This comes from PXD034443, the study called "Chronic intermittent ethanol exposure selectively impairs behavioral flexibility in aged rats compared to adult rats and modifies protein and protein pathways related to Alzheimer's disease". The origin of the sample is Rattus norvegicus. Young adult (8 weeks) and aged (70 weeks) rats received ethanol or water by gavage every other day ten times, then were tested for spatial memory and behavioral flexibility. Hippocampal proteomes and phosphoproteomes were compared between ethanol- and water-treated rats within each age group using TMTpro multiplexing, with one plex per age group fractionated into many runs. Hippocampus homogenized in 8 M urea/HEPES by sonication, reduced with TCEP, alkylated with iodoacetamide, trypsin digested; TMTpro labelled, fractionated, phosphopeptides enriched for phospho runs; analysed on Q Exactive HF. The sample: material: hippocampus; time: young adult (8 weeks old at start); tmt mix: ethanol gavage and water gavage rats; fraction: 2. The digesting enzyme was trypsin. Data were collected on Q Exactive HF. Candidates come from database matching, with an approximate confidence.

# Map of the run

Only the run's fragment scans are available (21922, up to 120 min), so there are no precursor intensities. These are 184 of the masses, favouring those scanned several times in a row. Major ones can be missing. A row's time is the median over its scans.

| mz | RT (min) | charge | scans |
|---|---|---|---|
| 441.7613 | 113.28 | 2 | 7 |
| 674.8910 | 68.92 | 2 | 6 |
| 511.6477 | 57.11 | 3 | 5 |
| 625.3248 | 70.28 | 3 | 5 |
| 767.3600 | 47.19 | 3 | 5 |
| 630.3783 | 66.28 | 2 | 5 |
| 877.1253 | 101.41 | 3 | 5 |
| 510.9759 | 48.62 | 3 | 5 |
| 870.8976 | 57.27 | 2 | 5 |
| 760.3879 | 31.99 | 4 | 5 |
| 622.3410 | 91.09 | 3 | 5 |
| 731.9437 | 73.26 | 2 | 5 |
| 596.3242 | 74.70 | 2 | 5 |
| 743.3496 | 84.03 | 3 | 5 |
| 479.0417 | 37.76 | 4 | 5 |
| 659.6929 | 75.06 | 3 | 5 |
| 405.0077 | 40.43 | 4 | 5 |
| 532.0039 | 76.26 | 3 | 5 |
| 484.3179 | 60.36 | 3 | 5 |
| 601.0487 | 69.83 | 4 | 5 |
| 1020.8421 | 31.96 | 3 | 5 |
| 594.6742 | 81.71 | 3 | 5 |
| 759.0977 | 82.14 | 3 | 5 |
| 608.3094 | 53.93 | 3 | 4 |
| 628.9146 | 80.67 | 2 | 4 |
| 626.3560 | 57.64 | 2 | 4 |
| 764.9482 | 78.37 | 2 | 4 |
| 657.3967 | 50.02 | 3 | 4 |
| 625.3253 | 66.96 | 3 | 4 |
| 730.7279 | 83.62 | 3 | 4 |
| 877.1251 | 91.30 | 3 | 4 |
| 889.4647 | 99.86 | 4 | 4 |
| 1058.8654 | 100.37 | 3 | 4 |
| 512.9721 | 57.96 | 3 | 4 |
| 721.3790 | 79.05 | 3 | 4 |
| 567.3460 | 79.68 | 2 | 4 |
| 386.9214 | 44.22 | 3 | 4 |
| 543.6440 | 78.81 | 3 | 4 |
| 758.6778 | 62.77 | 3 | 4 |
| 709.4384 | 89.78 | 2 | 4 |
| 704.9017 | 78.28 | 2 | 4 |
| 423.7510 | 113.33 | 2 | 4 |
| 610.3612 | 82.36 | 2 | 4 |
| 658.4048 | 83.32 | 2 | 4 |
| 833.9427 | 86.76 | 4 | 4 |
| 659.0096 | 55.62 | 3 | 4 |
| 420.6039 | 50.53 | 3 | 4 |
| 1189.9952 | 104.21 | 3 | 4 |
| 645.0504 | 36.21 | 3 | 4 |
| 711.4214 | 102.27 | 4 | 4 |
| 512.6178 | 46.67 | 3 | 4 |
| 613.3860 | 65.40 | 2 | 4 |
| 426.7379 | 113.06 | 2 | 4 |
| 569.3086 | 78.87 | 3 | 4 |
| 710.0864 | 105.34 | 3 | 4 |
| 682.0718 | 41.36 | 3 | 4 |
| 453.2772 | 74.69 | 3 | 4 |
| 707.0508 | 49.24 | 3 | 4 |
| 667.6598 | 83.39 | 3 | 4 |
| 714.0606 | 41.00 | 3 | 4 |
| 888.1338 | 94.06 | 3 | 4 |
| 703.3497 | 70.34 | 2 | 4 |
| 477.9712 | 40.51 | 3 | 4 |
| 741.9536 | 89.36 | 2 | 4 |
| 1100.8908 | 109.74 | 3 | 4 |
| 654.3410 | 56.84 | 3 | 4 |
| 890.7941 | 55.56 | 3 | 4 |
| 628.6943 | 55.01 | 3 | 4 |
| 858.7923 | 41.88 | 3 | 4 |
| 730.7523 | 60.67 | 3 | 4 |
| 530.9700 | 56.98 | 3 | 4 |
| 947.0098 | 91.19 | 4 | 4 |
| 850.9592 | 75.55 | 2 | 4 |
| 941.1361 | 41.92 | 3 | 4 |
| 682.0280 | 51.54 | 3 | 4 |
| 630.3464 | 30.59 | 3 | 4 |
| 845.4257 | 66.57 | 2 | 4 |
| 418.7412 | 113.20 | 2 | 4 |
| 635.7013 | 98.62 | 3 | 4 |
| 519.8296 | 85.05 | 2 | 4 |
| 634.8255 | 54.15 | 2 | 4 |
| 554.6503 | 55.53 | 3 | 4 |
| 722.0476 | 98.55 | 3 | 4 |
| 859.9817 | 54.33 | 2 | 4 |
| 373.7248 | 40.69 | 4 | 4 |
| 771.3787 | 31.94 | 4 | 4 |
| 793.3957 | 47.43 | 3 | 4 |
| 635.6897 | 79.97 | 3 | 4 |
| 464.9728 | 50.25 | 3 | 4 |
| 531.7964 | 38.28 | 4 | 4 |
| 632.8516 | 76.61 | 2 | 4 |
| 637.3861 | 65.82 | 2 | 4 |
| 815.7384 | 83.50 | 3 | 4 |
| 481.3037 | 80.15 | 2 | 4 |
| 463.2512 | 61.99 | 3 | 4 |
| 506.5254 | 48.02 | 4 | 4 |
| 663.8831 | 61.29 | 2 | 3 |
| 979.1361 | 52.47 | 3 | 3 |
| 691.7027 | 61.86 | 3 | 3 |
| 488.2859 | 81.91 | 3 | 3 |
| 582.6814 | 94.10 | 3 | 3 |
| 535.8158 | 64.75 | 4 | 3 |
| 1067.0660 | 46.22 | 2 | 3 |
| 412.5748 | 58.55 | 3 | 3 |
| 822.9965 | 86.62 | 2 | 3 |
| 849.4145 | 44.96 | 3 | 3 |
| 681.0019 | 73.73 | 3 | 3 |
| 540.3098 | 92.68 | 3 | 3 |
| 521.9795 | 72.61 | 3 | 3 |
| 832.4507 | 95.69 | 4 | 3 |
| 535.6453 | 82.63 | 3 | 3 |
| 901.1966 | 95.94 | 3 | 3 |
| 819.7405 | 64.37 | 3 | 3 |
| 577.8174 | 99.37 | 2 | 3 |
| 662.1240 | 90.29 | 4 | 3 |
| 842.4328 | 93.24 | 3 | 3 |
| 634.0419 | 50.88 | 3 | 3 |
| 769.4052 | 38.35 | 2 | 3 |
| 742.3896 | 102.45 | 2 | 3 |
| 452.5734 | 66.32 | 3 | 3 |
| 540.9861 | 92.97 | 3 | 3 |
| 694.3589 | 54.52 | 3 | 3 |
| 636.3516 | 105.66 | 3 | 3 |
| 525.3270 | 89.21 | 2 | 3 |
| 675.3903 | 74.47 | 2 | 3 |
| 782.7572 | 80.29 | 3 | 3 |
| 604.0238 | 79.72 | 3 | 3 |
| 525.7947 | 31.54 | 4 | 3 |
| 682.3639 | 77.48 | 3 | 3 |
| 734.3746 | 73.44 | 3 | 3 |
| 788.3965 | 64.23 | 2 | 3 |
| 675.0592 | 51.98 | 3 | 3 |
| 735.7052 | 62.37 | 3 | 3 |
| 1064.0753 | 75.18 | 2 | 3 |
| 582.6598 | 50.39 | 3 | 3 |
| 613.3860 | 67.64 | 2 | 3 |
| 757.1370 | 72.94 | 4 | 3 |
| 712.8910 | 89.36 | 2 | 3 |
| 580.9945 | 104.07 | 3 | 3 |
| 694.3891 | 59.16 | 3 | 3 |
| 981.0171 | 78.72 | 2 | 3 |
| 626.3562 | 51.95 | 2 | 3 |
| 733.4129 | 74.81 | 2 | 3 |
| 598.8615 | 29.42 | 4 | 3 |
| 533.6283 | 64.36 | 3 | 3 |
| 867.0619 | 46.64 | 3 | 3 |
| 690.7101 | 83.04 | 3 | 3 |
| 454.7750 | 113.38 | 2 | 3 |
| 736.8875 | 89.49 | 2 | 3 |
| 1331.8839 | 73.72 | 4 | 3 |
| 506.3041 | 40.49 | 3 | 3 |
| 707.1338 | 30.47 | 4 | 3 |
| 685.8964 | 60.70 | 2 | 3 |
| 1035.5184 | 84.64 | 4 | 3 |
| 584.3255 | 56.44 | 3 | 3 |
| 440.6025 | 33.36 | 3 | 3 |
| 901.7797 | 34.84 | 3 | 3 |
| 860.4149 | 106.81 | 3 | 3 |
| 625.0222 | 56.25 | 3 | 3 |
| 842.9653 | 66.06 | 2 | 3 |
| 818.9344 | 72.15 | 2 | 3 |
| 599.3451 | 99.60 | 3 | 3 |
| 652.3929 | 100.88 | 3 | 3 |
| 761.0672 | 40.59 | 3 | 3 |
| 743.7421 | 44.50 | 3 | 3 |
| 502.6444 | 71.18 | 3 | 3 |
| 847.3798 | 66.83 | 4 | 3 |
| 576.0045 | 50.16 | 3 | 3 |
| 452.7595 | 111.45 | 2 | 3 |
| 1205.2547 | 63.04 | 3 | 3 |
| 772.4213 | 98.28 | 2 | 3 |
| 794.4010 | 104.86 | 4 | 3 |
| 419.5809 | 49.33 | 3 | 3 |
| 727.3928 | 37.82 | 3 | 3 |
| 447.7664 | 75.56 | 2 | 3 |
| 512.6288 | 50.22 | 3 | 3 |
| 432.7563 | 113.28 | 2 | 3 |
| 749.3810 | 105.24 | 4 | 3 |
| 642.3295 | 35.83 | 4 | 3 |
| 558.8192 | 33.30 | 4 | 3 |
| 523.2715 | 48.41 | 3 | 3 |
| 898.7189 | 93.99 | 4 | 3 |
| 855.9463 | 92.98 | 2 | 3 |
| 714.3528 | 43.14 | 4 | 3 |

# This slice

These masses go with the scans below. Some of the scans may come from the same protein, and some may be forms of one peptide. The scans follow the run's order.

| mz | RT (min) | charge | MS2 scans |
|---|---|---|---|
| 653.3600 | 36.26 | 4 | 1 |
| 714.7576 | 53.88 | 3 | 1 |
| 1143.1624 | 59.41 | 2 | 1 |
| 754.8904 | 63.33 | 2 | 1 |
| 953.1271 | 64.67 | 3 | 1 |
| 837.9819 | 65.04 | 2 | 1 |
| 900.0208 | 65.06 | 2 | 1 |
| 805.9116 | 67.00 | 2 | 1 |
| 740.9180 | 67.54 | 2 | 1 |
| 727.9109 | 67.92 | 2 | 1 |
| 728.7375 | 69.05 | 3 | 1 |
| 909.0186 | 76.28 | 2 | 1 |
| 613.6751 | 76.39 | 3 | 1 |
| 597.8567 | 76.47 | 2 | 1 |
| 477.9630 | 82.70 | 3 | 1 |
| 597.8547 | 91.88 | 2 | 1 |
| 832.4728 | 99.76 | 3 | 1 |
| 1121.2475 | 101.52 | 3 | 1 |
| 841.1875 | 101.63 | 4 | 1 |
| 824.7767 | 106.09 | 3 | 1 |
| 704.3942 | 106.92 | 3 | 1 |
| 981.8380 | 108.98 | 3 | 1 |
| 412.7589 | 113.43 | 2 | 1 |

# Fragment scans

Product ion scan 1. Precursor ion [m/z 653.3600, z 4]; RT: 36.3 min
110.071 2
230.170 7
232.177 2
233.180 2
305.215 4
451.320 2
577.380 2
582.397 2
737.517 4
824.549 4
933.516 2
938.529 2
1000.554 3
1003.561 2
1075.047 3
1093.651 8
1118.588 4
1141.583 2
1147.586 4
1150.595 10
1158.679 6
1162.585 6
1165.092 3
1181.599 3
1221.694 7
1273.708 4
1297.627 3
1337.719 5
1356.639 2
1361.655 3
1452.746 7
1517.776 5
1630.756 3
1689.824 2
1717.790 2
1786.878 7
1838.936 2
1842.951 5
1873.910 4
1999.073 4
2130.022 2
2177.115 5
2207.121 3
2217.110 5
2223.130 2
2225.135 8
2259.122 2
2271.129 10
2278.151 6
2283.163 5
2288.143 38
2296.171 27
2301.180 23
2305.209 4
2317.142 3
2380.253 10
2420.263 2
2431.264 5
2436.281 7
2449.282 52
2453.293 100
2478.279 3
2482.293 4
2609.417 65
Proposed sequence: [TMTpro]-K[TMTpro]SPGDEDDK[TMTpro]DC[Carbamidomethyl]K[TMTpro]
Match confidence: probable
Also possible: none close
Fragment matches: 305.22 -> tag ion; 451.32 -> y(1)+; 737.52 -> b(1)+; 824.55 -> b(2)+; 1093.65 -> b(5)+; 1158.68 -> y(4)+; 1273.71 -> y(5)+; 1337.72 -> b(7)+; 1452.75 -> b(8)+; 1517.78 -> y(7)+; 1689.82 -> y(9)+; 1786.88 -> y(10)+; 1873.91 -> y(11)+

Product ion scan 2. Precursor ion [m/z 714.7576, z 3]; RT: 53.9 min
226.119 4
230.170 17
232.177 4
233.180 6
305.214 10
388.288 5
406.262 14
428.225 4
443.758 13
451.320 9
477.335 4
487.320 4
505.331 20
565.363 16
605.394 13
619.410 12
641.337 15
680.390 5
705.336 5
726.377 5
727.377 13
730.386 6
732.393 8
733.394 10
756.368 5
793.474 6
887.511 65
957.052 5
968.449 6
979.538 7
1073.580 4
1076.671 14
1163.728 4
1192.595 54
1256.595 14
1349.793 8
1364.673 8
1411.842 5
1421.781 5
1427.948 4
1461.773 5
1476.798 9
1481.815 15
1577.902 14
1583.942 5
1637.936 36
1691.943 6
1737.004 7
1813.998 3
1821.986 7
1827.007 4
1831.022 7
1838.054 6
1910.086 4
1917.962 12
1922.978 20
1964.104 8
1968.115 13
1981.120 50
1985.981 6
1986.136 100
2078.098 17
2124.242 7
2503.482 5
Proposed sequence: [TMTpro]-TVPEK[TMTpro]GELDNK[TMTpro]
Match confidence: confident
Also possible: none close
Fragment matches: 305.21 -> tag ion; 406.26 -> b(1)+; 451.32 -> y(1)+; 477.34 -> a(2)+; 487.32 -> b(2)-H2O+; 505.33 -> b(2)+; 565.36 -> y(2)+; 680.39 -> y(3)+; 793.47 -> y(4)+; 979.54 -> y(6)+; 1163.73 -> b(5)+; 1349.79 -> b(7)+; 1411.84 -> y(7)+; 1577.90 -> b(9)+; 1637.94 -> y(9)+; 1691.94 -> b(10)+; 1737.00 -> y(10)+

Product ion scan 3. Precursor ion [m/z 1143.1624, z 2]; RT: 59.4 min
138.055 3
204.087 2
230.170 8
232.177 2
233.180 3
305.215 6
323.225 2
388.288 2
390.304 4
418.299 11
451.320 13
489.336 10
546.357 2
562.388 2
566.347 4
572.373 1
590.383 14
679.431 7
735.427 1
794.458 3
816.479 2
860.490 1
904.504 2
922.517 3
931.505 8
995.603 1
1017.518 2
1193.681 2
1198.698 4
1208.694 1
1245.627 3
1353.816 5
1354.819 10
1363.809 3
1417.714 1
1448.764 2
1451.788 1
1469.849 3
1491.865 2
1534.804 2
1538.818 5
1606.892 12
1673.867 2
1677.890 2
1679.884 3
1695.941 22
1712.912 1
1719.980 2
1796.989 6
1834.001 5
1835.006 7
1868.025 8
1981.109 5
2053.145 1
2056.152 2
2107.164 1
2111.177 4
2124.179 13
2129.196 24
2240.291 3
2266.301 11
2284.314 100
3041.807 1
Proposed sequence: [TMTpro]-LATPEDK[TMTpro]QDIDK[TMTpro]
Match confidence: confident
Also possible: none close
Fragment matches: 305.22 -> tag ion; 390.30 -> a(1)+; 418.30 -> b(1)+; 451.32 -> y(1)+; 489.34 -> b(2)+; 562.39 -> a(3)+; 566.35 -> y(2)+; 572.37 -> b(3)-H2O+; 590.38 -> b(3)+; 679.43 -> y(3)+; 735.43 -> y(7)++; 794.46 -> y(4)+; 816.48 -> b(5)+; 860.49 -> b(10)++; 904.50 -> y(5)-H2O+; 922.52 -> y(5)+; 931.51 -> b(6)+; 1017.52 -> int(PEDK[TMTpro]QD); 1354.82 -> y(6)+; 1363.81 -> b(7)+; 1469.85 -> y(7)+; 1491.87 -> b(8)+; 1606.89 -> b(9)+; 1695.94 -> y(9)+; 1719.98 -> b(10)+; 1796.99 -> y(10)+; 1835.01 -> b(11)+; 1868.03 -> y(11)+

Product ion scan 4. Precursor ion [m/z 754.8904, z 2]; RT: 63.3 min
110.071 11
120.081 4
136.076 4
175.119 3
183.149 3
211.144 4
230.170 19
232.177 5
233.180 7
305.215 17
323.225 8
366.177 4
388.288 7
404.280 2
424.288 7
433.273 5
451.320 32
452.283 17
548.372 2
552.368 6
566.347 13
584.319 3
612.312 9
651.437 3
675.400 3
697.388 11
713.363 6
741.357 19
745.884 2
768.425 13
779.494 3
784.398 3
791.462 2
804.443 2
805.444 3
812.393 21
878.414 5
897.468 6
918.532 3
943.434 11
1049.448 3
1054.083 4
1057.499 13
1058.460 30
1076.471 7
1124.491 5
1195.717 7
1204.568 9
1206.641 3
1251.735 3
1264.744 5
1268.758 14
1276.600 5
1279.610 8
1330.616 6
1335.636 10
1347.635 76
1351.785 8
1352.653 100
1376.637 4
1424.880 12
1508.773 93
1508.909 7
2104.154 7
Proposed sequence: [TMTpro]-FC[Carbamidomethyl]EAMDK[TMTpro]
Match confidence: confident
Also possible: none close
Fragment matches: 120.08 -> imm. F; 305.22 -> tag ion; 424.29 -> a(1)+; 451.32 -> y(1)+; 452.28 -> b(1)+; 566.35 -> y(2)+; 584.32 -> a(2)+; 612.31 -> b(2)+; 697.39 -> y(3)+; 713.36 -> a(3)+; 741.36 -> b(3)+; 745.88 -> prec-H2O++; 768.43 -> y(4)+; 784.40 -> a(4)+; 812.39 -> b(4)+; 897.47 -> y(5)+; 943.43 -> b(5)+; 1057.50 -> y(6)+; 1058.46 -> b(6)+; 1508.77 -> prec+

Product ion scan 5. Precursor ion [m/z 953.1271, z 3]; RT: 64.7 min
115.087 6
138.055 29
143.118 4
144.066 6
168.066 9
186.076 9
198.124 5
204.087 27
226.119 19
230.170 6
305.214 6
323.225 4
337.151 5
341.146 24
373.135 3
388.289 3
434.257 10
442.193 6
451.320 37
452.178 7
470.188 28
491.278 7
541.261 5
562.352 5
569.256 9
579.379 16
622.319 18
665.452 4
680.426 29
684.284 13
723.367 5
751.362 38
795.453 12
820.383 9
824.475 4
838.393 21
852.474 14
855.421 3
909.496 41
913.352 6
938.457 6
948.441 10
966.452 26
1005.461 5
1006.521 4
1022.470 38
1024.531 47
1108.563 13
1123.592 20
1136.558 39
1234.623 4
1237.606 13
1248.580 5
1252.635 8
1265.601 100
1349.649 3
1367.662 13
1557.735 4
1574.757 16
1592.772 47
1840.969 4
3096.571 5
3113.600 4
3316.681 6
Proposed sequence: [TMTpro]-EGMESQGLEPQDEVDGGDTQK[TMTpro]
Match confidence: confident
Also possible: none close
Fragment matches: 198.12 -> int(PQ-CO); 226.12 -> int(PQ); 305.21 -> tag ion; 341.15 -> int(PQD); 373.14 -> int(QDE); 434.26 -> b(1)+; 451.32 -> y(1)+; 470.19 -> int(EPQD); 491.28 -> b(2)+; 562.35 -> y(2)-NH3+; 569.26 -> int(PQDEV); 579.38 -> y(2)+; 622.32 -> b(3)+; 680.43 -> y(3)+; 684.28 -> int(PQDEVD); 723.37 -> a(4)+; 751.36 -> b(4)+; 795.45 -> y(4)+; 820.38 -> b(5)-H2O+; 838.39 -> b(5)+; 852.47 -> y(5)+; 909.50 -> y(6)+; 938.46 -> a(6)+; 948.44 -> b(6)-H2O+; 966.45 -> b(6)+; 1005.46 -> b(7)-H2O+; 1006.52 -> y(7)-H2O+; 1024.53 -> y(7)+; 1108.56 -> a(8)+; 1123.59 -> y(8)+; 1136.56 -> b(8)+; 1234.62 -> y(9)-H2O+; 1237.61 -> a(9)+; 1248.58 -> b(9)-NH3+; 1252.64 -> y(9)+; 1265.60 -> b(9)+; 1349.65 -> y(10)-H2O+; 1367.66 -> y(10)+; 1574.76 -> y(12)-H2O+; 1592.77 -> y(12)+

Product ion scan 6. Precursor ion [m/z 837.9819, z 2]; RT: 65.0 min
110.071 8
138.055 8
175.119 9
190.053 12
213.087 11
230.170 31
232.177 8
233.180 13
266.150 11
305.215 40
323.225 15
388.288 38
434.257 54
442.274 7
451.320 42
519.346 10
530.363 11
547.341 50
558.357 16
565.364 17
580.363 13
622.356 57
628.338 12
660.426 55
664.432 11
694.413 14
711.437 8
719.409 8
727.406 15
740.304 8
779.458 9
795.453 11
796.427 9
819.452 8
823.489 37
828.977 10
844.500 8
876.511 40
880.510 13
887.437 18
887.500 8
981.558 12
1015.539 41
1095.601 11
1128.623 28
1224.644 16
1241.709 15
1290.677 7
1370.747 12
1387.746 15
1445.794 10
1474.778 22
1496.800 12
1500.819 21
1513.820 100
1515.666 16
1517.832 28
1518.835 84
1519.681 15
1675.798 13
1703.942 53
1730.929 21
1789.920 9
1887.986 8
Proposed sequence: [TMTpro]-EILYGTNEK[TMTpro]
Match confidence: confident
Also possible: none close
Fragment matches: 305.22 -> tag ion; 434.26 -> b(1)+; 451.32 -> y(1)+; 519.35 -> a(2)+; 547.34 -> b(2)+; 580.36 -> y(2)+; 660.43 -> b(3)+; 795.45 -> y(4)+; 823.49 -> b(4)+; 828.98 -> prec-H2O++; 880.51 -> b(5)+; 981.56 -> b(6)+; 1015.54 -> y(6)+; 1095.60 -> b(7)+; 1128.62 -> y(7)+; 1224.64 -> b(8)+; 1241.71 -> y(8)+

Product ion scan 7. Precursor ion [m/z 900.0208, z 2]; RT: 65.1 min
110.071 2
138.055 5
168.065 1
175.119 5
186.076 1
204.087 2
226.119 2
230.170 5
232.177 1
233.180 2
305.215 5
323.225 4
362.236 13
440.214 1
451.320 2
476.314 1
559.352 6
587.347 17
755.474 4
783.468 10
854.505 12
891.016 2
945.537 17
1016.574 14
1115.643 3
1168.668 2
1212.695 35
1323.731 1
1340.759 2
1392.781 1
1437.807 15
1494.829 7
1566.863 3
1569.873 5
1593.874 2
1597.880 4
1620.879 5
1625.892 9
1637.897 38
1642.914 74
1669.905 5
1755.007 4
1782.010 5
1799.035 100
Proposed sequence: [TMTpro]-GPQPVAPTSATVTLR
Match confidence: confident
Also possible: none close
Fragment matches: 175.12 -> y(1)+; 305.22 -> tag ion; 362.24 -> b(1)+; 559.35 -> a(3)+; 587.35 -> b(3)+; 755.47 -> a(5)+; 783.47 -> b(5)+; 854.51 -> b(6)+; 891.02 -> prec-H2O++; 945.54 -> y(9)+; 1016.57 -> y(10)+; 1115.64 -> y(11)+; 1212.70 -> y(12)+; 1323.73 -> y(13)-NH3+; 1340.76 -> y(13)+; 1392.78 -> b(12)-H2O+; 1437.81 -> y(14)+; 1799.04 -> prec+

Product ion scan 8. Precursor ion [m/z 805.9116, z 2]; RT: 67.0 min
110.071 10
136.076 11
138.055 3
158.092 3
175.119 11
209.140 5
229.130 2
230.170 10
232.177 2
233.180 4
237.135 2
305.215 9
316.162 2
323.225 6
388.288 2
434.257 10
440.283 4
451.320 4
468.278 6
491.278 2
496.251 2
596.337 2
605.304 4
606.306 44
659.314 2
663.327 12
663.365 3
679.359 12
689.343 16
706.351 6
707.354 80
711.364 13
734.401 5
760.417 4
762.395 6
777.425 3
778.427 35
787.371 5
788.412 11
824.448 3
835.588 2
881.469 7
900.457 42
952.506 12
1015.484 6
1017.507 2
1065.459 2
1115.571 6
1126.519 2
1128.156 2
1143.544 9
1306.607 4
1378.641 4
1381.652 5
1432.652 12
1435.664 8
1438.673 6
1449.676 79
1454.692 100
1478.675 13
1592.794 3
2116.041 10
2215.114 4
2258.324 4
Proposed sequence: [TMTpro]-YQDLGAYYSAR
Match confidence: confident
Also possible: none close
Fragment matches: 136.08 -> imm. Y; 158.09 -> y(1)-NH3+; 175.12 -> y(1)+; 229.13 -> y(2)-NH3+; 305.22 -> tag ion; 316.16 -> y(3)-NH3+; 440.28 -> a(1)+; 468.28 -> b(1)+; 496.25 -> y(4)+; 596.34 -> b(2)+; 659.31 -> y(5)+; 711.36 -> b(3)+; 787.37 -> y(7)+; 824.45 -> b(4)+; 881.47 -> b(5)+; 900.46 -> y(8)+; 952.51 -> b(6)+; 1015.48 -> y(9)+; 1115.57 -> b(7)+; 1126.52 -> y(10)-NH3+; 1143.54 -> y(10)+

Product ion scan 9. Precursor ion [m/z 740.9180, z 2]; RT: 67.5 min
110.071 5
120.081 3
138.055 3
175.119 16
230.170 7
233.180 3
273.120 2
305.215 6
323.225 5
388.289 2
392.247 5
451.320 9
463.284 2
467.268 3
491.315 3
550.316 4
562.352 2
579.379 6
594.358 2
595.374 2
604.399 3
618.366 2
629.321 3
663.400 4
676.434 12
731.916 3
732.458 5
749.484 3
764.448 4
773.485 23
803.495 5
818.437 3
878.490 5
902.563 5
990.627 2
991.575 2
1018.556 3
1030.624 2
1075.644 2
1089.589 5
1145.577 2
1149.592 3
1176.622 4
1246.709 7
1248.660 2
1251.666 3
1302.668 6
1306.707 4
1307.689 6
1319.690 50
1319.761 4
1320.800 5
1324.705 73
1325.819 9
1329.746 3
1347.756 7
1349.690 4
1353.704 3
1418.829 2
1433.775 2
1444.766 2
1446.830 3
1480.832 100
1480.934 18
Proposed sequence: [TMTpro]-SASITNLSLDR
Match confidence: probable
Also possible: none close
Fragment matches: 175.12 -> y(1)+; 273.12 -> y(2)-NH3+; 305.22 -> tag ion; 392.25 -> b(1)+; 463.28 -> b(2)+; 550.32 -> b(3)+; 663.40 -> b(4)+; 731.92 -> prec-H2O++; 764.45 -> b(5)+; 818.44 -> y(7)+; 878.49 -> b(6)+; 991.58 -> b(7)+; 1018.56 -> y(9)+; 1089.59 -> y(10)+; 1306.71 -> b(10)+; 1480.83 -> prec+

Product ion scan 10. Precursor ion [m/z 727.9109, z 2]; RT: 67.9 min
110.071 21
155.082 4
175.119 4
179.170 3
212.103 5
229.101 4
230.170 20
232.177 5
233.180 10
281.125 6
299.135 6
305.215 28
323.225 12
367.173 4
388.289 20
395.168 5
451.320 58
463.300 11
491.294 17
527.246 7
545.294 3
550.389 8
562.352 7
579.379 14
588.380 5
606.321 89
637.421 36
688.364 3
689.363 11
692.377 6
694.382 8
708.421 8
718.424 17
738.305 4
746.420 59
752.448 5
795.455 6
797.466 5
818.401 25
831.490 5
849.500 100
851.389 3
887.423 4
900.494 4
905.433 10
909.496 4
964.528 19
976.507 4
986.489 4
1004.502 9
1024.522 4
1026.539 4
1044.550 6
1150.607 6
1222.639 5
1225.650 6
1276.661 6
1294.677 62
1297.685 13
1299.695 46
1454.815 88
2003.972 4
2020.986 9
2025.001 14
Proposed sequence: no reliable match

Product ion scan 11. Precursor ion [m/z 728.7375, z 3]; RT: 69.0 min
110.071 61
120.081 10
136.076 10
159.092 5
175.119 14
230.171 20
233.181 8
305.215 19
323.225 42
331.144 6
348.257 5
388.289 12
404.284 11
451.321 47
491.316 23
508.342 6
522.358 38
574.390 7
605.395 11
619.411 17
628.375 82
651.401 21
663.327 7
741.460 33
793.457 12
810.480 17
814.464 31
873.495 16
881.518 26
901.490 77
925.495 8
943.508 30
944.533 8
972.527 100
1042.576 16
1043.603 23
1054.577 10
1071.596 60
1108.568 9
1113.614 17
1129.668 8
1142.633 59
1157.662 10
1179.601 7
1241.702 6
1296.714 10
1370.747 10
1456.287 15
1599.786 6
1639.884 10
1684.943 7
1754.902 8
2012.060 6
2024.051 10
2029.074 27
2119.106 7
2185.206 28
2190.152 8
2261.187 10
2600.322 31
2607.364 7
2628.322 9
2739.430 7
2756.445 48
Proposed sequence: [TMTpro]-SVHIC[Carbamidomethyl]AVAVEYEAK[TMTpro]
Match confidence: confident
Also possible: none close
Fragment matches: 110.07 -> imm. H; 136.08 -> imm. Y; 305.22 -> tag ion; 331.14 -> int(C[Carbamidomethyl]AV); 451.32 -> y(1)+; 491.32 -> b(2)+; 522.36 -> y(2)+; 628.38 -> b(3)+; 651.40 -> y(3)+; 741.46 -> b(4)+; 814.46 -> y(4)+; 873.50 -> a(5)+; 901.49 -> b(5)+; 925.50 -> y(5)-H2O+; 943.51 -> y(5)+; 944.53 -> a(6)+; 972.53 -> b(6)+; 1042.58 -> y(6)+; 1043.60 -> a(7)+; 1071.60 -> b(7)+; 1113.61 -> y(7)+; 1142.63 -> b(8)+; 1241.70 -> b(9)+; 1370.75 -> b(10)+

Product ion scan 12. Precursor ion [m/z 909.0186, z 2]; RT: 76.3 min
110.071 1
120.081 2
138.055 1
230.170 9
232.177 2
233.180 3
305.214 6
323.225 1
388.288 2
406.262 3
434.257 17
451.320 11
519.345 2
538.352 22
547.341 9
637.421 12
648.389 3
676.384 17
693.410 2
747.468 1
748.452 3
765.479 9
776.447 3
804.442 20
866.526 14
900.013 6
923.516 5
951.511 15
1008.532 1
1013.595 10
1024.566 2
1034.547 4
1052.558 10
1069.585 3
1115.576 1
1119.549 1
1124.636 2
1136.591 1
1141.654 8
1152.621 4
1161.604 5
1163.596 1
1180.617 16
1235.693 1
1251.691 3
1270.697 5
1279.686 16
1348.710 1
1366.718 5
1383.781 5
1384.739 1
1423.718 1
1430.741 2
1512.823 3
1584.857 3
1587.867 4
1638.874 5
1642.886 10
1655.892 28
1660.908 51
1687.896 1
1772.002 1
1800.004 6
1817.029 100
Proposed sequence: [TMTpro]-ELEQFTQVSK[TMTpro]
Match confidence: confident
Also possible: none close
Fragment matches: 120.08 -> imm. F; 305.21 -> tag ion; 406.26 -> a(1)+; 434.26 -> b(1)+; 451.32 -> y(1)+; 519.35 -> a(2)+; 538.35 -> y(2)+; 547.34 -> b(2)+; 637.42 -> y(3)+; 648.39 -> a(3)+; 676.38 -> b(3)+; 747.47 -> y(4)-H2O+; 748.45 -> y(4)-NH3+; 765.48 -> y(4)+; 776.45 -> a(4)+; 804.44 -> b(4)+; 866.53 -> y(5)+; 900.01 -> prec-H2O++; 923.52 -> a(5)+; 951.51 -> b(5)+; 1013.60 -> y(6)+; 1024.57 -> a(6)+; 1034.55 -> b(6)-H2O+; 1052.56 -> b(6)+; 1124.64 -> y(7)-NH3+; 1141.65 -> y(7)+; 1152.62 -> a(7)+; 1163.60 -> b(7)-NH3+; 1180.62 -> b(7)+; 1251.69 -> a(8)+; 1270.70 -> y(8)+; 1279.69 -> b(8)+; 1348.71 -> b(9)-H2O+; 1366.72 -> b(9)+; 1383.78 -> y(9)+; 1817.03 -> prec+

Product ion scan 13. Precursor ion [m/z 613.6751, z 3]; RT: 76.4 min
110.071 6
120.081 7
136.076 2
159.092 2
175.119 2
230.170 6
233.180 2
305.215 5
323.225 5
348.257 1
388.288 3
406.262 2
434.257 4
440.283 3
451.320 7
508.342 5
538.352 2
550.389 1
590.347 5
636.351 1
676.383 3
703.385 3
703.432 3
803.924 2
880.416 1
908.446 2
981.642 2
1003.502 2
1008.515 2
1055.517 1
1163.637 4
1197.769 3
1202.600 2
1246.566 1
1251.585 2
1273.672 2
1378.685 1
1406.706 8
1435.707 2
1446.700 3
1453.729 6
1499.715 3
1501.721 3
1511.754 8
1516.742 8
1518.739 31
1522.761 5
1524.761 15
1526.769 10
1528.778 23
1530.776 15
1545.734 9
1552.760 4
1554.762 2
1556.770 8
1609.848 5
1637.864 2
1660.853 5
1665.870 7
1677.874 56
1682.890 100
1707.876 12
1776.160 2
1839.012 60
Proposed sequence: no peptide assigned

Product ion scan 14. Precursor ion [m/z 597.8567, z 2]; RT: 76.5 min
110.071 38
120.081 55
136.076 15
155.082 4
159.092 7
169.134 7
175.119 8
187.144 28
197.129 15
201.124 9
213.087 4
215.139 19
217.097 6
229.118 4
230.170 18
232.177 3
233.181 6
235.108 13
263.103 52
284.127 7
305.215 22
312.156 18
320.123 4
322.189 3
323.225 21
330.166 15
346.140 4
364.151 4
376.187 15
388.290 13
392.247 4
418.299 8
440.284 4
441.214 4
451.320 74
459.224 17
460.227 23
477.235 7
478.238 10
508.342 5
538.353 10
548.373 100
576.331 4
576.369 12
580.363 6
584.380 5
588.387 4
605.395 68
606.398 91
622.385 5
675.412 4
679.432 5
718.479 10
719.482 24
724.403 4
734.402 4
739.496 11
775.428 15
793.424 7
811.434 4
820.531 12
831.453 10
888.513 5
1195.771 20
Proposed sequence: FDITIGPK[TMTpro]
Match confidence: confident
Also possible: none close
Fragment matches: 120.08 -> imm. F; 235.11 -> a(2)+; 263.10 -> b(2)+; 305.22 -> tag ion; 312.16 -> int(DIT-H2O); 330.17 -> int(DIT); 376.19 -> b(3)+; 451.32 -> y(1)+; 459.22 -> b(4)-H2O+; 477.24 -> b(4)+; 548.37 -> y(2)+; 605.40 -> y(3)+; 718.48 -> y(4)+

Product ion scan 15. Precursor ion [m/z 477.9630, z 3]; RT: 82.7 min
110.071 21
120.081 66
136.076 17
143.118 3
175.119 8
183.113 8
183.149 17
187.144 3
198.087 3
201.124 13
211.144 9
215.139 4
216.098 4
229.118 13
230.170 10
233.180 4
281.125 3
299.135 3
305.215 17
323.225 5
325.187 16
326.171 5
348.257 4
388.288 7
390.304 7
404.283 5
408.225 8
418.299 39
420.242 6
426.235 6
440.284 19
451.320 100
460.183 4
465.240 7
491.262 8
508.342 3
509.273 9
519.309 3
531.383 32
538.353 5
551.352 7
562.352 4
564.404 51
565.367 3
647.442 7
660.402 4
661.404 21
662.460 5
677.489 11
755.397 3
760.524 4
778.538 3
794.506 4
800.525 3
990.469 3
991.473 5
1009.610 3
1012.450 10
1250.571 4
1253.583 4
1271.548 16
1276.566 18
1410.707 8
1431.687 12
Proposed sequence: LDPINTTLLK[TMTpro]
Match confidence: confident
Also possible: none close
Fragment matches: 201.12 -> a(2)+; 229.12 -> b(2)+; 305.22 -> tag ion; 325.19 -> int(PIN); 326.17 -> b(3)+; 426.24 -> int(PINT); 451.32 -> y(1)+; 564.40 -> y(2)+; 677.49 -> y(3)+; 755.40 -> b(7)+; 760.52 -> y(4)-H2O+; 778.54 -> y(4)+

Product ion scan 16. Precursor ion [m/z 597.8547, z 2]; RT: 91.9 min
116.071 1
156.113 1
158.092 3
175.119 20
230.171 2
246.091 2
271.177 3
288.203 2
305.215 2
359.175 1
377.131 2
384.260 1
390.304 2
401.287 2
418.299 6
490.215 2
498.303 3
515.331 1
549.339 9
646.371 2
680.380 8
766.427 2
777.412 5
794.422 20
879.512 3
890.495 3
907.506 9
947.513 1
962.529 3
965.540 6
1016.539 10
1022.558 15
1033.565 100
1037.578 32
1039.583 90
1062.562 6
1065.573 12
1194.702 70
Proposed sequence: [TMTpro]-LMMNLLR
Match confidence: confident
Also possible: none close
Fragment matches: 158.09 -> y(1)-NH3+; 175.12 -> y(1)+; 271.18 -> y(2)-NH3+; 288.20 -> y(2)+; 305.22 -> tag ion; 359.18 -> int(MNL); 377.13 -> int(MMN); 384.26 -> y(3)-NH3+; 390.30 -> a(1)+; 401.29 -> y(3)+; 418.30 -> b(1)+; 490.22 -> int(MMNL); 498.30 -> y(4)-NH3+; 515.33 -> y(4)+; 549.34 -> b(2)+; 646.37 -> y(5)+; 680.38 -> b(3)+; 766.43 -> a(4)+; 777.41 -> y(6)+; 794.42 -> b(4)+; 879.51 -> a(5)+; 907.51 -> b(5)+; 1194.70 -> prec+

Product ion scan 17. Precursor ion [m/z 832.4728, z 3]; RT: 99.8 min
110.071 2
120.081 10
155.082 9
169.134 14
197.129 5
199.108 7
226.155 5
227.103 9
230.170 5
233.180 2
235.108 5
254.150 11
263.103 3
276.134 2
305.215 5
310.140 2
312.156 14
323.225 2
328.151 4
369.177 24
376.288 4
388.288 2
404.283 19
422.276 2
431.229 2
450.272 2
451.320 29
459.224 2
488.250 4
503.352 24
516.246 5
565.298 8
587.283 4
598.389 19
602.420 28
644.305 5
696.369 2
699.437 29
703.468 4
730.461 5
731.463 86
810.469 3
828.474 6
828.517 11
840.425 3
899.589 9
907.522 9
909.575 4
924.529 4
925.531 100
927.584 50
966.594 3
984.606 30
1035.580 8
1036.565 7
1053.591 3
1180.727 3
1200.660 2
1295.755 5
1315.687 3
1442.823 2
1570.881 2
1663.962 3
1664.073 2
Proposed sequence: [TMTpro]-VVVEPVGPVDFQPETFK[TMTpro]
Match confidence: confident
Also possible: none close
Fragment matches: 120.08 -> imm. F; 155.08 -> int(GP); 169.13 -> int(PV-CO); 197.13 -> int(PV); 199.11 -> int(EP-CO); 227.10 -> int(EP); 235.11 -> int(DF-CO); 254.15 -> int(PVG); 263.10 -> int(DF); 276.13 -> int(FQ); 305.22 -> tag ion; 310.14 -> int(PET-H2O); 312.16 -> int(PVD); 328.15 -> int(PET); 369.18 -> int(GPVD); 376.29 -> a(1)+; 404.28 -> b(1)+; 450.27 -> int(PVGPV); 451.32 -> y(1)+; 459.22 -> int(PVDF); 503.35 -> b(2)+; 565.30 -> int(PVGPVD); 587.28 -> int(PVDFQ); 598.39 -> y(2)+; 602.42 -> b(3)+; 699.44 -> y(3)+; 703.47 -> a(4)+; 731.46 -> b(4)+; 810.47 -> y(4)-H2O+; 828.47 -> y(4)+; 828.52 -> b(5)+; 899.59 -> a(6)+; 907.52 -> y(5)-H2O+; 909.58 -> b(6)-H2O+; 925.53 -> y(5)+; 927.58 -> b(6)+; 966.59 -> b(7)-H2O+; 984.61 -> b(7)+; 1035.58 -> y(6)-H2O+; 1036.57 -> y(6)-NH3+; 1053.59 -> y(6)+; 1180.73 -> b(9)+; 1200.66 -> y(7)+; 1295.76 -> b(10)+; 1315.69 -> y(8)+; 1442.82 -> b(11)+; 1570.88 -> b(12)+

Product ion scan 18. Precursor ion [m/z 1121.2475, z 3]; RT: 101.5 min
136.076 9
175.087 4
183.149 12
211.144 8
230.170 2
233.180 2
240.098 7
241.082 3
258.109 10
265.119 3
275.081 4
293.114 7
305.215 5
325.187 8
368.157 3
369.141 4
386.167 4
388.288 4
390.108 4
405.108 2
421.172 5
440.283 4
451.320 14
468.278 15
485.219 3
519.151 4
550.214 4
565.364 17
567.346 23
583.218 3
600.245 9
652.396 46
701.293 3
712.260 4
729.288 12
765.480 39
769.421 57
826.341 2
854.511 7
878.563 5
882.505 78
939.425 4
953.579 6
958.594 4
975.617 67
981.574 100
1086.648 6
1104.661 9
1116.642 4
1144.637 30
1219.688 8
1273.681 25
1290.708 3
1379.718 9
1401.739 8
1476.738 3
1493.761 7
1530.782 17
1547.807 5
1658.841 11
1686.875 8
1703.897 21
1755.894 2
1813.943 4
Proposed sequence: [TMTpro]-YVW[Oxidation]LVYEQEQPLNC[Carbamidomethyl]DEPILSNK[TMTpro]
Match confidence: probable
Also possible: none close
Fragment matches: 136.08 -> imm. Y; 183.15 -> int(PL-CO); 211.14 -> int(PL); 240.10 -> int(EQ-H2O); 258.11 -> int(EQ); 265.12 -> int(YE-CO); 275.08 -> int(NC[Carbamidomethyl]); 293.11 -> int(YE); 305.22 -> tag ion; 325.19 -> int(PLN); 368.16 -> int(QEQ-H2O); 386.17 -> int(QEQ); 390.11 -> int(NC[Carbamidomethyl]D); 405.11 -> int(C[Carbamidomethyl]DE); 421.17 -> int(YEQ); 440.28 -> a(1)+; 451.32 -> y(1)+; 468.28 -> b(1)+; 485.22 -> int(PLNC[Carbamidomethyl]); 519.15 -> int(NC[Carbamidomethyl]DE); 550.21 -> int(YEQE); 565.36 -> y(2)+; 567.35 -> b(2)+; 600.25 -> int(PLNC[Carbamidomethyl]D); 652.40 -> y(3)+; 729.29 -> int(PLNC[Carbamidomethyl]DE); 765.48 -> y(4)+; 769.42 -> b(3)+; 854.51 -> a(4)+; 878.56 -> y(5)+; 882.51 -> b(4)+; 953.58 -> a(5)+; 958.59 -> y(6)-NH3+; 975.62 -> y(6)+; 981.57 -> b(5)+; 1086.65 -> y(7)-H2O+; 1104.66 -> y(7)+; 1116.64 -> a(6)+; 1144.64 -> b(6)+; 1219.69 -> y(8)+; 1273.68 -> b(7)+; 1379.72 -> y(9)+; 1401.74 -> b(8)+; 1476.74 -> y(10)-NH3+; 1493.76 -> y(10)+; 1530.78 -> b(9)+; 1658.84 -> b(10)+; 1686.88 -> y(12)-NH3+; 1703.90 -> y(12)+; 1755.89 -> b(11)+; 1813.94 -> y(13)-H2O+

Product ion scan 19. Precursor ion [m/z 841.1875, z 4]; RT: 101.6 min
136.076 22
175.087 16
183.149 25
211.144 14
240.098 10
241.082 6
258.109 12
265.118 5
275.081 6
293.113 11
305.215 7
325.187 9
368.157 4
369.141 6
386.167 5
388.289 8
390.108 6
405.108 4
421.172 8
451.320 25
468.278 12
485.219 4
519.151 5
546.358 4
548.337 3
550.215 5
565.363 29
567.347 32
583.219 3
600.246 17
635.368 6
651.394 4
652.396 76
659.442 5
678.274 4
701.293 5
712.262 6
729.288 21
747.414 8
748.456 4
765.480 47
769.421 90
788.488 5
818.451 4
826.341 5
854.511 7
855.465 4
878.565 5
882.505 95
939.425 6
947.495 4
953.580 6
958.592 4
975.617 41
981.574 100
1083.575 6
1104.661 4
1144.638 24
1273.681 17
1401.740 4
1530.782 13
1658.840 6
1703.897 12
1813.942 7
Same neutral mass as scan 18, at another charge and at about the same time. Shared peaks include that scan's y(1)+, y(2)+, y(3)+, y(4)+, y(5)+, y(6)+, y(7)+ and y(12)+.
Proposed sequence: [TMTpro]-YVW[Oxidation]LVYEQEQPLNC[Carbamidomethyl]DEPILSNK[TMTpro]
Match confidence: probable
Also possible: none close
Fragment matches: 136.08 -> imm. Y; 183.15 -> int(PL-CO); 211.14 -> int(PL); 240.10 -> int(EQ-H2O); 258.11 -> int(EQ); 265.12 -> int(YE-CO); 275.08 -> int(NC[Carbamidomethyl]); 293.11 -> int(YE); 305.22 -> tag ion; 325.19 -> int(PLN); 368.16 -> int(QEQ-H2O); 386.17 -> int(QEQ); 390.11 -> int(NC[Carbamidomethyl]D); 405.11 -> int(C[Carbamidomethyl]DE); 421.17 -> int(YEQ); 451.32 -> y(1)+; 468.28 -> b(1)+; 485.22 -> int(PLNC[Carbamidomethyl]); 519.15 -> int(NC[Carbamidomethyl]DE); 548.34 -> y(2)-NH3+; 550.22 -> int(YEQE); 565.36 -> y(2)+; 567.35 -> b(2)+; 600.25 -> int(PLNC[Carbamidomethyl]D); 635.37 -> y(3)-NH3+; 652.40 -> y(3)+; 729.29 -> int(PLNC[Carbamidomethyl]DE); 748.46 -> y(4)-NH3+; 765.48 -> y(4)+; 769.42 -> b(3)+; 854.51 -> a(4)+; 878.57 -> y(5)+; 882.51 -> b(4)+; 953.58 -> a(5)+; 958.59 -> y(6)-NH3+; 975.62 -> y(6)+; 981.57 -> b(5)+; 1104.66 -> y(7)+; 1144.64 -> b(6)+; 1273.68 -> b(7)+; 1401.74 -> b(8)+; 1530.78 -> b(9)+; 1658.84 -> b(10)+; 1703.90 -> y(12)+; 1813.94 -> y(13)-H2O+

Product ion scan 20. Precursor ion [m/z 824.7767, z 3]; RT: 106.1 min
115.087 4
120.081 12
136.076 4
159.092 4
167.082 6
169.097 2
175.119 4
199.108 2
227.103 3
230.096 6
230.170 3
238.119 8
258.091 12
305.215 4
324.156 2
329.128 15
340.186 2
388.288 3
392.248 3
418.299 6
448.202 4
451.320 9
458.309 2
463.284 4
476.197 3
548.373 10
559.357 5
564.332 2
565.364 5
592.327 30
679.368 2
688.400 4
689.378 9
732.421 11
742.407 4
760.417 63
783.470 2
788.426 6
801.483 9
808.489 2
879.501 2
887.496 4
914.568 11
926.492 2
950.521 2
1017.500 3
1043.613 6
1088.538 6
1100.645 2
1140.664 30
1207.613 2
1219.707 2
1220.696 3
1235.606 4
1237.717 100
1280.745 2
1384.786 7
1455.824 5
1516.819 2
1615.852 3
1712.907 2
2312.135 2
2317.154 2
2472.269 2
Proposed sequence: [TMTpro]-SAEPAPC[Carbamidomethyl]AFPPELLESLALR
Match confidence: confident
Also possible: none close
Fragment matches: 120.08 -> imm. F; 169.10 -> int(PA); 175.12 -> y(1)+; 199.11 -> int(EP-CO); 227.10 -> int(EP); 230.10 -> int(PC[Carbamidomethyl]-CO); 258.09 -> int(PC[Carbamidomethyl]); 305.22 -> tag ion; 324.16 -> int(PPE); 329.13 -> int(APC[Carbamidomethyl]); 340.19 -> int(PEL); 392.25 -> b(1)+; 463.28 -> b(2)+; 476.20 -> int(PC[Carbamidomethyl]AF); 559.36 -> y(5)+; 564.33 -> a(3)+; 592.33 -> b(3)+; 679.37 -> int(PPELLE); 688.40 -> y(6)+; 689.38 -> b(4)+; 732.42 -> a(5)+; 742.41 -> b(5)-H2O+; 760.42 -> b(5)+; 783.47 -> y(7)-H2O+; 801.48 -> y(7)+; 914.57 -> y(8)+; 1017.50 -> b(7)+; 1043.61 -> y(9)+; 1088.54 -> b(8)+; 1140.66 -> y(10)+; 1207.61 -> a(9)+; 1219.71 -> y(11)-H2O+; 1220.70 -> y(11)-NH3+; 1235.61 -> b(9)+; 1237.72 -> y(11)+; 1384.79 -> y(12)+; 1455.82 -> y(13)+; 1615.85 -> y(14)+; 1712.91 -> y(15)+

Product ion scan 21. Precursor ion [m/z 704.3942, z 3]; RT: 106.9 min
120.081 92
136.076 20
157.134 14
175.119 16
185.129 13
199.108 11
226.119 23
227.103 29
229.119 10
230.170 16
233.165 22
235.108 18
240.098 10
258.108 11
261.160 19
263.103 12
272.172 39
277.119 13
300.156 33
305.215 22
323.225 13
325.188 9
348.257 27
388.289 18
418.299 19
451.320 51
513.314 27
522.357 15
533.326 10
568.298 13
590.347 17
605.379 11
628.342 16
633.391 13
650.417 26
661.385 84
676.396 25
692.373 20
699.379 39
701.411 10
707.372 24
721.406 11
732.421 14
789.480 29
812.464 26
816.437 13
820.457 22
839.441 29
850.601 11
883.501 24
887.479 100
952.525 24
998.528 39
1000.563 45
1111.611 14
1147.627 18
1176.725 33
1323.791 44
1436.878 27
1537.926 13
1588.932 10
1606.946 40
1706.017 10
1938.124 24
Proposed sequence: [TMTpro]-LDGAPELLDALADQLPR
Match confidence: confident
Also possible: none close
Fragment matches: 175.12 -> y(1)+; 226.12 -> int(GAP); 272.17 -> y(2)+; 300.16 -> int(LDA); 305.22 -> tag ion; 418.30 -> b(1)+; 513.31 -> y(4)+; 533.33 -> b(2)+; 568.30 -> int(PELLD); 590.35 -> b(3)+; 628.34 -> y(5)+; 633.39 -> a(4)+; 661.39 -> b(4)+; 699.38 -> y(6)+; 812.46 -> y(7)+; 883.50 -> y(8)+; 887.48 -> b(6)+; 998.53 -> y(9)+; 1000.56 -> b(7)+; 1111.61 -> y(10)+

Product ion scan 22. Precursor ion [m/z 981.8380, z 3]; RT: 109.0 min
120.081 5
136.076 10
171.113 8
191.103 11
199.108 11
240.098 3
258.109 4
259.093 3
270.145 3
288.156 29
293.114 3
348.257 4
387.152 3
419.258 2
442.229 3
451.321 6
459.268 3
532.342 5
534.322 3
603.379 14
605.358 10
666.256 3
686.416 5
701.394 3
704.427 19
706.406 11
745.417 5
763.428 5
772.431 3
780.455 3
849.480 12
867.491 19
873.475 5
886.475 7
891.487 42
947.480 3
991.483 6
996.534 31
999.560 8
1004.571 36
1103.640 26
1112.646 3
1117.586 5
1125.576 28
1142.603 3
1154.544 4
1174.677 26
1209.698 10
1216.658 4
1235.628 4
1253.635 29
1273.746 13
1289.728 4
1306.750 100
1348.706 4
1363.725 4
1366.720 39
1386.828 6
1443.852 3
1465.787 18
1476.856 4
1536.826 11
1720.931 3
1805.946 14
Proposed sequence: [TMTpro]-NIATYEEQLVALFGTNMDIVEPTA
Match confidence: confident
Also possible: none close
Fragment matches: 120.08 -> imm. F; 136.08 -> imm. Y; 171.11 -> int(VA); 191.10 -> y(2)+; 199.11 -> int(PT); 240.10 -> int(EQ-H2O); 258.11 -> int(EQ); 259.09 -> int(EE); 270.15 -> y(3)-H2O+; 288.16 -> y(3)+; 293.11 -> int(YE); 387.15 -> int(EEQ); 419.26 -> b(1)+; 532.34 -> b(2)+; 603.38 -> b(3)+; 686.42 -> b(4)-H2O+; 704.43 -> b(4)+; 849.48 -> b(5)-H2O+; 867.49 -> b(5)+; 996.53 -> b(6)+; 1125.58 -> b(7)+; 1235.63 -> b(8)-H2O+; 1253.64 -> b(8)+; 1348.71 -> b(9)-H2O+; 1366.72 -> b(9)+; 1465.79 -> b(10)+; 1536.83 -> b(11)+

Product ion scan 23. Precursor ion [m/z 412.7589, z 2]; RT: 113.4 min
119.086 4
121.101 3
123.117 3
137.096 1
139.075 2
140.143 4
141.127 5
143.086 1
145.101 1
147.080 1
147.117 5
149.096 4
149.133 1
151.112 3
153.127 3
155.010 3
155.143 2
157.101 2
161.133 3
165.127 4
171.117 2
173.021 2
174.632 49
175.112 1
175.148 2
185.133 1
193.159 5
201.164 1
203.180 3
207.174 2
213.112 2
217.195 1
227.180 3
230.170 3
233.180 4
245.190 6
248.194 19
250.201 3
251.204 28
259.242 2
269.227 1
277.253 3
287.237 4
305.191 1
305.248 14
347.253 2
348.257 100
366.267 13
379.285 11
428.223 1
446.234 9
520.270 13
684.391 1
Proposed sequence: no reliable match

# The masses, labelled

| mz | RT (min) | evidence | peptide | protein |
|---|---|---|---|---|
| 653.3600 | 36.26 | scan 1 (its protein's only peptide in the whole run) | [TMTpro]-K[TMTpro]SPGDEDDK[TMTpro]DC[Carbamidomethyl]K[TMTpro] | Hdgfl3 (rests on one peptide) |
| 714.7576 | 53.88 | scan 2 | [TMTpro]-TVPEK[TMTpro]GELDNK[TMTpro] | Pikfyve |
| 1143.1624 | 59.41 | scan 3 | [TMTpro]-LATPEDK[TMTpro]QDIDK[TMTpro] | Septin5 |
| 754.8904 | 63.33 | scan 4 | [TMTpro]-FC[Carbamidomethyl]EAMDK[TMTpro] | Pikfyve |
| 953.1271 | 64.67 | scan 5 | [TMTpro]-EGMESQGLEPQDEVDGGDTQK[TMTpro] | Pikfyve |
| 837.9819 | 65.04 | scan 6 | [TMTpro]-EILYGTNEK[TMTpro] | Cab39 |
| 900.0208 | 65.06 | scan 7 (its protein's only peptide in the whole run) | [TMTpro]-GPQPVAPTSATVTLR | Wwc3 (rests on one peptide) |
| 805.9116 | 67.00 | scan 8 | [TMTpro]-YQDLGAYYSAR | Ndufb10 |
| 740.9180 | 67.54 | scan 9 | [TMTpro]-SASITNLSLDR | Pikfyve |
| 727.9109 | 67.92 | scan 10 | unknown | - |
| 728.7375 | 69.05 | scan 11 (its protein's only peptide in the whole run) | [TMTpro]-SVHIC[Carbamidomethyl]AVAVEYEAK[TMTpro] | Por (rests on one peptide) |
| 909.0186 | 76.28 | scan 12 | [TMTpro]-ELEQFTQVSK[TMTpro] | Ndufb10 |
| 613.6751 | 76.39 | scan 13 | unknown | - |
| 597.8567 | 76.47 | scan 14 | FDITIGPK[TMTpro] | Ap3m1 |
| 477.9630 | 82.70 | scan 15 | LDPINTTLLK[TMTpro] | Ndrg3 |
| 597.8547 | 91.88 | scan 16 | [TMTpro]-LMMNLLR | Cab39 |
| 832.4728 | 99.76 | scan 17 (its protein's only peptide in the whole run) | [TMTpro]-VVVEPVGPVDFQPETFK[TMTpro] | Mrpl37 (rests on one peptide) |
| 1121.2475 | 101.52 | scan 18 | [TMTpro]-YVW[Oxidation]LVYEQEQPLNC[Carbamidomethyl]DEPILSNK[TMTpro] | Pebp1 |
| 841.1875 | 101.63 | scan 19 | [TMTpro]-YVW[Oxidation]LVYEQEQPLNC[Carbamidomethyl]DEPILSNK[TMTpro] | Pebp1 |
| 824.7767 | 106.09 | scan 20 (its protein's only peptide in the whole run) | [TMTpro]-SAEPAPC[Carbamidomethyl]AFPPELLESLALR | Kti12 (rests on one peptide) |
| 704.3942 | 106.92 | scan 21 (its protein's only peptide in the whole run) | [TMTpro]-LDGAPELLDALADQLPR | Fibcd1 (rests on one peptide) |
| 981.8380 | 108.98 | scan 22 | [TMTpro]-NIATYEEQLVALFGTNMDIVEPTA | Prkar2b |
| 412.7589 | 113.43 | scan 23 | unknown | - |

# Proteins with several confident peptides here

- Scans 2, 4, 5 and 9: 4 peptides of 1-phosphatidylinositol 3-phosphate 5-kinase (Pikfyve, A0A8I5YBG1). These scans cover residues 337-347, 966-976, 1812-1832 and 2107-2113 of its 2129 residues.
- Scans 6 and 16: 2 peptides of Calcium binding protein 39 (Cab39, D3ZJ77). These scans cover residues 52-60 and 258-264 of its 341 residues.
- Scans 8 and 12: 2 peptides of NADH dehydrogenase [ubiquinone] 1 beta subcomplex subunit 10 (Ndufb10, A6HCX0). These scans cover residues 128-137 and 143-153 of its 176 residues.